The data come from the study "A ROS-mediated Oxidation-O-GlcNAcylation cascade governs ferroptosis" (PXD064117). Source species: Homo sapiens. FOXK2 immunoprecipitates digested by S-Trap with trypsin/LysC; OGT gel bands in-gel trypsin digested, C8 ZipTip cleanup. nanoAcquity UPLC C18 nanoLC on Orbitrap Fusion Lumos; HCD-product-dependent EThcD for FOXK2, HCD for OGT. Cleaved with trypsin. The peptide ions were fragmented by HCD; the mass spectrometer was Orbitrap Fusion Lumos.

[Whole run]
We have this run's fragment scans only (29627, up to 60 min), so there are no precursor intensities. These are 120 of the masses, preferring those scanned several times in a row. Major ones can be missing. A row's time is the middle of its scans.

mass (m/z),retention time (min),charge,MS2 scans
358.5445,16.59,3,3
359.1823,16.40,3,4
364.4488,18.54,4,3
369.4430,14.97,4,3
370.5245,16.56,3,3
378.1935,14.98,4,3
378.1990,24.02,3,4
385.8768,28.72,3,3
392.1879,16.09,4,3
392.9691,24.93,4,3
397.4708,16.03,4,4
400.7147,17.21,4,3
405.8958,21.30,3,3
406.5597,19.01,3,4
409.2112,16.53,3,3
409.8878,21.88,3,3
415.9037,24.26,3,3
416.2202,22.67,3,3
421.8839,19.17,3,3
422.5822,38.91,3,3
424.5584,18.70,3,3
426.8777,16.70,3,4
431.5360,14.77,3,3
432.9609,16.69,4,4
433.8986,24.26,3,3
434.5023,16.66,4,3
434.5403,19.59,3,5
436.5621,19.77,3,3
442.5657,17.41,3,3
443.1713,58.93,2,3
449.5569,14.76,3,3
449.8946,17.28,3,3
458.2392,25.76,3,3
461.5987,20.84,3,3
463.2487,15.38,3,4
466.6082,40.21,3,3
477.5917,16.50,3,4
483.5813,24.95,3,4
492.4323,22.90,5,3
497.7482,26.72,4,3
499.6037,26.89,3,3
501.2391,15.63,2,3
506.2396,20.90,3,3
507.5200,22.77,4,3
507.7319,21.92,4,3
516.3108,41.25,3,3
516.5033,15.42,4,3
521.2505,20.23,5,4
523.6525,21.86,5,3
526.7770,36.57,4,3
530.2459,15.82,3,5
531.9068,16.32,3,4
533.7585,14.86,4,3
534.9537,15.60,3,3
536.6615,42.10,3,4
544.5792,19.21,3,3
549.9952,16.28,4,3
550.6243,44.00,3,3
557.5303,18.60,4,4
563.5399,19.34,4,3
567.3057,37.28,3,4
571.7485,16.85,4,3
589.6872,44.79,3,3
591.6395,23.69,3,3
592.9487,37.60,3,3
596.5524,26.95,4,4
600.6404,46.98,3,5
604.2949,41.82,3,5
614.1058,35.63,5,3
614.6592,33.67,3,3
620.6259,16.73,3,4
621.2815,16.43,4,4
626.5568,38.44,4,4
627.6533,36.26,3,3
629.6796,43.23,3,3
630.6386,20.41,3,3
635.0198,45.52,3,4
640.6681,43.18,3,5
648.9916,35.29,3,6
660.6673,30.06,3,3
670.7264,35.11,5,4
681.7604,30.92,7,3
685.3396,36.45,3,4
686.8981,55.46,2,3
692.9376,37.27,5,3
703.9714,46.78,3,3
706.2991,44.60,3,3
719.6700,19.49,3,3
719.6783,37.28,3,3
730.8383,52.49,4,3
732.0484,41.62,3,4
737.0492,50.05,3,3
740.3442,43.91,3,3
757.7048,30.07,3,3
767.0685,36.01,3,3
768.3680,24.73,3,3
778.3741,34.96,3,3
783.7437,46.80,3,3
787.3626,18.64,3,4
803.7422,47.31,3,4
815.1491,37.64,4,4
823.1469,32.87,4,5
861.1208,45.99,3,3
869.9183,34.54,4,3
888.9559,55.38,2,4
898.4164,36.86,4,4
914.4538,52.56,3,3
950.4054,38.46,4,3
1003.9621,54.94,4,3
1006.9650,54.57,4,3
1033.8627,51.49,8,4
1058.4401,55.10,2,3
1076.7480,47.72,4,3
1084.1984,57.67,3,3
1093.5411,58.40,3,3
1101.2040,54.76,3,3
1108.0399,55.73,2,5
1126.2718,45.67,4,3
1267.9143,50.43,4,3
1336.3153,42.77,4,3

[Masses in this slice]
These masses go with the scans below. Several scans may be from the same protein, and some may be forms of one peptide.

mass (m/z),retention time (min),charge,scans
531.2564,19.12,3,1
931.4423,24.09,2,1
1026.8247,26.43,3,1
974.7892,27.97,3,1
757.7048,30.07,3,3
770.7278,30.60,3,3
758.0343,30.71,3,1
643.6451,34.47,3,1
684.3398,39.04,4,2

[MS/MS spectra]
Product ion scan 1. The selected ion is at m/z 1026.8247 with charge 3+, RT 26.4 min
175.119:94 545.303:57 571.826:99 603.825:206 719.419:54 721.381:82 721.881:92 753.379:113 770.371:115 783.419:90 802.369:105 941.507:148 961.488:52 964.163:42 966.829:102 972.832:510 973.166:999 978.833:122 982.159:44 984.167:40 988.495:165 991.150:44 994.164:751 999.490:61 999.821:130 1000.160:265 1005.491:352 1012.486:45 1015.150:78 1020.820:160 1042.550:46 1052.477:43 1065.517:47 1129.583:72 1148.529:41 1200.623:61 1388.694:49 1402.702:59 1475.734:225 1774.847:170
Ions assigned: 175.12 (y_1); 545.30 (y_4); 941.51 (y_8); 1042.55 (y_9); 1129.58 (y_10); 1200.62 (y_11); 1388.69 (y_13); 1475.73 (y_14); 1774.85 (y_17); 1148.53 (y_21 2+); 783.42 (b_7); 802.37 (b_14 2+); 719.42 (b_7-CH4SO); 603.83 (b_11-H3PO4 2+); 753.38 (b_14-H3PO4 2+); 994.16 (precursor-H3PO4 3+); 1005.49 (precursor-CH4SO 3+); 1020.82 (precursor-H2O 3+)
Likeliest peptide: RM(ox)APTPIPTRS(ph)PSDSSTASTPVAEQIER - 85%

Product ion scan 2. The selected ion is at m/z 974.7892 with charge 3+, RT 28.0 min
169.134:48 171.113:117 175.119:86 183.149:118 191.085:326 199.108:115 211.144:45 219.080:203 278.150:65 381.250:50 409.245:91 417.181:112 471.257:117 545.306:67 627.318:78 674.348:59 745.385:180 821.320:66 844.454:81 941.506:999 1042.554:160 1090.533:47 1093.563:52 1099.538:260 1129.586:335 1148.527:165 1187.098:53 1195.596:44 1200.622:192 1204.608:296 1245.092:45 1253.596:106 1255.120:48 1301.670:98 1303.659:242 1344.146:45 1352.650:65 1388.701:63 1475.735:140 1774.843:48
Ions assigned: 175.12 (y_1); 545.31 (y_4); 674.35 (y_5); 745.39 (y_6); 844.45 (y_7); 941.51 (y_8); 471.26 (y_8 2+); 1042.55 (y_9); 1129.59 (y_10); 1200.62 (y_11); 1301.67 (y_12); 1388.70 (y_13); 1475.74 (y_14); 1148.53 (y_21 2+); 1253.60 (y_23 2+); 1352.65 (y_25 2+); 219.08 (b_2); 417.18 (b_4); 627.32 (b_6); 1099.54 (y_21-H3PO4 2+); 1204.61 (y_23-H3PO4 2+); 1245.09 (y_23-NH3 2+); 1255.12 (y_24-H3PO4 2+); 1303.66 (y_25-H3PO4 2+); 191.09 (a_2); 171.11 (internal VA); 183.15 (internal PI-CO); 199.11 (internal PT); 211.14 (internal PI); 409.25 (internal PTPI)
Likeliest peptide: M(ox)APTPIPTRSPS(ph)DSSTASTPVAEQIER - 45% or M(ox)APTPIPTRS(ph)PSDSSTASTPVAEQIER - 35% or M(ox)APTPIPT(ph)RSPSDSSTASTPVAEQIER - 10%

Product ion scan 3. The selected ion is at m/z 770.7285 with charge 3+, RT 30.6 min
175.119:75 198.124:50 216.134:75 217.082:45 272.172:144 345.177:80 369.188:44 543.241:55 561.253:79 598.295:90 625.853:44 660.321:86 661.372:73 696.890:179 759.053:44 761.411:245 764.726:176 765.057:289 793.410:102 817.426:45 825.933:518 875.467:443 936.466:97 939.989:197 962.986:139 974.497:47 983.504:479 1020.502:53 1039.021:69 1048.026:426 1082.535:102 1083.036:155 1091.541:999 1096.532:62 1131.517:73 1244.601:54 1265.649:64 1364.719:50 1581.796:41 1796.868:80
Ions assigned: 175.12 (y_1); 272.17 (y_2); 598.30 (y_5); 625.85 (y_11 2+); 661.37 (y_12 2+); 696.89 (y_13 2+); 761.41 (y_14 2+); 825.93 (y_15 2+); 875.47 (y_16 2+); 939.99 (y_17 2+); 983.50 (y_18 2+); 1048.03 (y_19 2+); 1091.54 (y_20 2+); 216.13 (b_2); 345.18 (b_3); 561.25 (b_5); 660.32 (b_6); 1131.52 (b_11); 1244.60 (b_12); 962.99 (b_18 2+); 369.19 (y_3-NH3); 936.47 (y_8-NH3); 817.43 (y_15-NH3 2+); 974.50 (y_18-H2O 2+); 1039.02 (y_19-H2O 2+); 1082.54 (y_20-H2O 2+); 1083.04 (y_20-NH3 2+); 198.12 (b_2-H2O); 543.24 (b_5-H2O); 764.73 (precursor-H2O 3+); 765.06 (precursor-NH3 3+); 217.08 (internal SE)
Likeliest peptide: KSESEVEEAAAIIAQRPDNPR - 99%

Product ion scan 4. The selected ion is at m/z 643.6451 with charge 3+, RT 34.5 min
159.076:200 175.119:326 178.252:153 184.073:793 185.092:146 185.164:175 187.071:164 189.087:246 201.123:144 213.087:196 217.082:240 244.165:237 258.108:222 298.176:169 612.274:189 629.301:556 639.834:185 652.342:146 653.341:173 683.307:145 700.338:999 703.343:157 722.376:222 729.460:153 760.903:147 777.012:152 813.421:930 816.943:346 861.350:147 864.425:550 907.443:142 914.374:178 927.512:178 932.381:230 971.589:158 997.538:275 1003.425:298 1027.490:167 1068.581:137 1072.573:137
Ions assigned: 629.30 (y_5); 700.34 (y_6); 813.42 (y_7); 997.54 (y_9); 1068.58 (y_10); 217.08 (b_2); 861.35 (b_8); 932.38 (b_9); 1003.43 (b_10); 612.27 (y_5-NH3); 683.31 (y_6-NH3); 914.37 (b_9-H2O); 189.09 (a_2); 185.09 (internal PD-CO); 213.09 (internal PD)
Likeliest peptide: SESEVEEAAAIIAQRPDN - 90%

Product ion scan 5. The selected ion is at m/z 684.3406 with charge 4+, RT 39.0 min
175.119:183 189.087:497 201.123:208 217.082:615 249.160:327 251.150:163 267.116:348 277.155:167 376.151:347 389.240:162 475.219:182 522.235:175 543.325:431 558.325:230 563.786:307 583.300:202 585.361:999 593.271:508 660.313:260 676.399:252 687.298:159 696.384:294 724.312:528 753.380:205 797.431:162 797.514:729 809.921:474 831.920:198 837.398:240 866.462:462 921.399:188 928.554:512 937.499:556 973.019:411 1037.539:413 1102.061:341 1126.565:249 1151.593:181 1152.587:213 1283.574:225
Ions assigned: 753.38 (y_12 2+); 809.92 (y_13 2+); 866.46 (y_14 2+); 937.50 (y_16 2+); 973.02 (y_17 2+); 1037.54 (y_18 2+); 1102.06 (y_19 2+); 1151.59 (y_20 2+); 217.08 (b_2); 277.16 (y_2-NH3); 189.09 (a_2)
Likeliest peptide: SESEVEEAAAIIAQRPDN(deam)PREFFK - 45% or SESEVEEAAAIIAQ(deam)RPDNPREFFK - 5%

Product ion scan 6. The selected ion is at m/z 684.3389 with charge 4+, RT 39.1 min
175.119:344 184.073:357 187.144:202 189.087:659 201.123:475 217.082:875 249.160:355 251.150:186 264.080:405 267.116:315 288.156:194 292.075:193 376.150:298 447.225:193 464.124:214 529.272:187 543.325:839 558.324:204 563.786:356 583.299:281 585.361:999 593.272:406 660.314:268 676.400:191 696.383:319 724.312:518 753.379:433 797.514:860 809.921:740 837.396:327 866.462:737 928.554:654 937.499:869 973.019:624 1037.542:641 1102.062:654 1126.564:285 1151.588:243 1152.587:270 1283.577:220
Ions assigned: 753.38 (y_12 2+); 809.92 (y_13 2+); 866.46 (y_14 2+); 937.50 (y_16 2+); 973.02 (y_17 2+); 1037.54 (y_18 2+); 1102.06 (y_19 2+); 1151.59 (y_20 2+); 217.08 (b_2); 189.09 (a_2)
Likeliest peptide: SESEVEEAAAIIAQRPDN(deam)PREFFK - 45%

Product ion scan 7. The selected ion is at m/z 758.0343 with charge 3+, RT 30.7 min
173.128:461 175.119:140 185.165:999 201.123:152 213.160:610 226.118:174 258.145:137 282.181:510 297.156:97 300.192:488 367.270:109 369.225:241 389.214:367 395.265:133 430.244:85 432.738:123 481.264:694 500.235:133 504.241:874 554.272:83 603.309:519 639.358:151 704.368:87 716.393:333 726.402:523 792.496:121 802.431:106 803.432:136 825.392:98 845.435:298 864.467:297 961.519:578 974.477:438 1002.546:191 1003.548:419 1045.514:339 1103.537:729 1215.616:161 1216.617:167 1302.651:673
Ions assigned: 175.12 (y_1); 369.23 (y_3); 639.36 (y_6); 864.47 (y_8); 432.74 (y_8 2+); 961.52 (y_9); 481.26 (y_9 2+); 825.39 (b_9)
Likeliest peptide: AAAPQ(deam)AWAGPMEEPPQAQAPPR - 70% or AAAPQAWAGPMEEPPQAQAPPR at M+1 - 10%

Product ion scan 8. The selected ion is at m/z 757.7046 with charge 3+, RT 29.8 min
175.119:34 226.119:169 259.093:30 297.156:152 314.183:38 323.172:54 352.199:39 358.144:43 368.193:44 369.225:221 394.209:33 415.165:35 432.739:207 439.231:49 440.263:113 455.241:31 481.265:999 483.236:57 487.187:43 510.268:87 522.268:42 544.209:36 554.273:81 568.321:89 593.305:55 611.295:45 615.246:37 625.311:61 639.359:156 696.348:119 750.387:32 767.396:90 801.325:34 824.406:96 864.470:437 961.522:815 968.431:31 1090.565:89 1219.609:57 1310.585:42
Ions assigned: 175.12 (y_1); 369.23 (y_3); 440.26 (y_4); 568.32 (y_5); 639.36 (y_6); 864.47 (y_8); 432.74 (y_8 2+); 961.52 (y_9); 481.27 (y_9 2+); 1090.57 (y_10); 1219.61 (y_11); 439.23 (b_5); 510.27 (b_6); 696.35 (b_7); 824.41 (b_9); 1310.59 (b_13); 352.20 (y_3-NH3); 750.39 (y_7-NH3); 226.12 (internal PQ); 259.09 (internal EE); 297.16 (internal APQ); 323.17 (internal PPQ); 358.14 (internal PME); 368.19 (internal AAPQ); 394.21 (internal PPQA); 415.17 (internal GPME); 483.24 (internal PQAW); 487.19 (internal PMEE); 522.27 (internal PPQAQ); 554.27 (internal PQAWA); 593.31 (internal PPQAQA); 611.30 (internal PQAWAG)
Likeliest peptide: AAAPQAWAGPMEEPPQAQAPPR - 99%

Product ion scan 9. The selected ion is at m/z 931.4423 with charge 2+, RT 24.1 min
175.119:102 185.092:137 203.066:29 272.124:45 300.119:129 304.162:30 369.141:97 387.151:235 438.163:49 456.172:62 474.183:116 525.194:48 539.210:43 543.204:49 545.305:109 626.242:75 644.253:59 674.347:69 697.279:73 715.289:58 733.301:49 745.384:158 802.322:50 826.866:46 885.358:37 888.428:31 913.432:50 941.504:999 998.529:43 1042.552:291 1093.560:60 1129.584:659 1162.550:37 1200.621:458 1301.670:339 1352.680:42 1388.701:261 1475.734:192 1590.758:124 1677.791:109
Compared with scan 1, the neutral mass is about 1216.58 Da lighter. Shared peaks include scan 1's y_1, y_4, y_8, y_9, y_10, y_11, y_13 and y_14.
Ions assigned: 175.12 (y_1); 304.16 (y_2); 545.31 (y_4); 674.35 (y_5); 745.38 (y_6); 941.50 (y_8); 1042.55 (y_9); 1129.58 (y_10); 1200.62 (y_11); 1301.67 (y_12); 1388.70 (y_13); 1475.73 (y_14); 1590.76 (y_15); 1677.79 (y_16); 185.09 (b_2); 272.12 (b_3); 387.15 (b_4); 474.18 (b_5); 733.30 (b_8); 369.14 (b_4-H2O); 456.17 (b_5-H2O); 543.20 (b_6-H2O); 644.25 (b_7-H2O); 715.29 (b_8-H2O); 802.32 (b_9-H2O); 203.07 (internal SD); 300.12 (internal PSD)
Likeliest peptide: SPSDSSTASTPVAEQIER - 99%

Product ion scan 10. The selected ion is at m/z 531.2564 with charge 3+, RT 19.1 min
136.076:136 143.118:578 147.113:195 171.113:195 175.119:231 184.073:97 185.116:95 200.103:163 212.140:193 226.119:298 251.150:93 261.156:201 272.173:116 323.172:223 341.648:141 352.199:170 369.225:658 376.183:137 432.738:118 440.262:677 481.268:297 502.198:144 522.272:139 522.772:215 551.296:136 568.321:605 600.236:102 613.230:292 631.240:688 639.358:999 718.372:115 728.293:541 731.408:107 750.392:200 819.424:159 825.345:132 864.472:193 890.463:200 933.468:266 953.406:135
Relative to scan 8, this peptide measures about 679.34 Da lighter. The peaks in common include scan 8's y_1, y_3, y_4, y_5, y_6, y_8, y_8 2+ and y_9 2+. Moved by the same mass: scan 8's b_13 to 631.24 (b_6 here).
Ions assigned: 175.12 (y_1); 272.17 (y_2); 369.23 (y_3); 185.12 (y_3 2+); 440.26 (y_4); 568.32 (y_5); 639.36 (y_6); 864.47 (y_8); 432.74 (y_8 2+); 481.27 (y_9 2+); 226.12 (b_3); 502.20 (b_5); 631.24 (b_6); 728.29 (b_7); 825.35 (b_8); 953.41 (b_9); 352.20 (y_3-NH3); 551.30 (y_5-NH3); 750.39 (y_7-NH3); 613.23 (b_6-H2O); 200.10 (internal QA); 323.17 (internal PPQ); 600.24 (internal PM(ox)EEP)
Likeliest peptide: AGPM(ox)EEPPQAQAPPR - 99%

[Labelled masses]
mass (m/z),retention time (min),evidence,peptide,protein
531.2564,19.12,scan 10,AGPM(ox)EEPPQAQAPPR,DBN1
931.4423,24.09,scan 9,SPSDSSTASTPVAEQIER,DBN1
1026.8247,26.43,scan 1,RM(ox)APTPIPTRS(ph)PSDSSTASTPVAEQIER,DBN1
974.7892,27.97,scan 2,M(ox)APTPIPTRSPS(ph)DSSTASTPVAEQIER (site uncertain),DBN1
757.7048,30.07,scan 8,AAAPQAWAGPMEEPPQAQAPPR,DBN1
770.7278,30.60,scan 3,KSESEVEEAAAIIAQRPDNPR,DBN1
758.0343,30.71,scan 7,AAAPQ(deam)AWAGPMEEPPQAQAPPR (uncertain),"DBN1, if the peptide is right"
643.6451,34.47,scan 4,SESEVEEAAAIIAQRPDN,DBN1
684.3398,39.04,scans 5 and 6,SESEVEEAAAIIAQRPDN(deam)PREFFK (only a guess),"DBN1, if the peptide is right"

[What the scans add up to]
- Scans 1, 2, 3, 4, 8, 9 and 10: 7 peptides of Drebrin (DBN1, Q16643). These scans cover residues 271-291, 327-354 and 391-412 of its 649 residues. Scans 5, 6 and 7 may belong here too.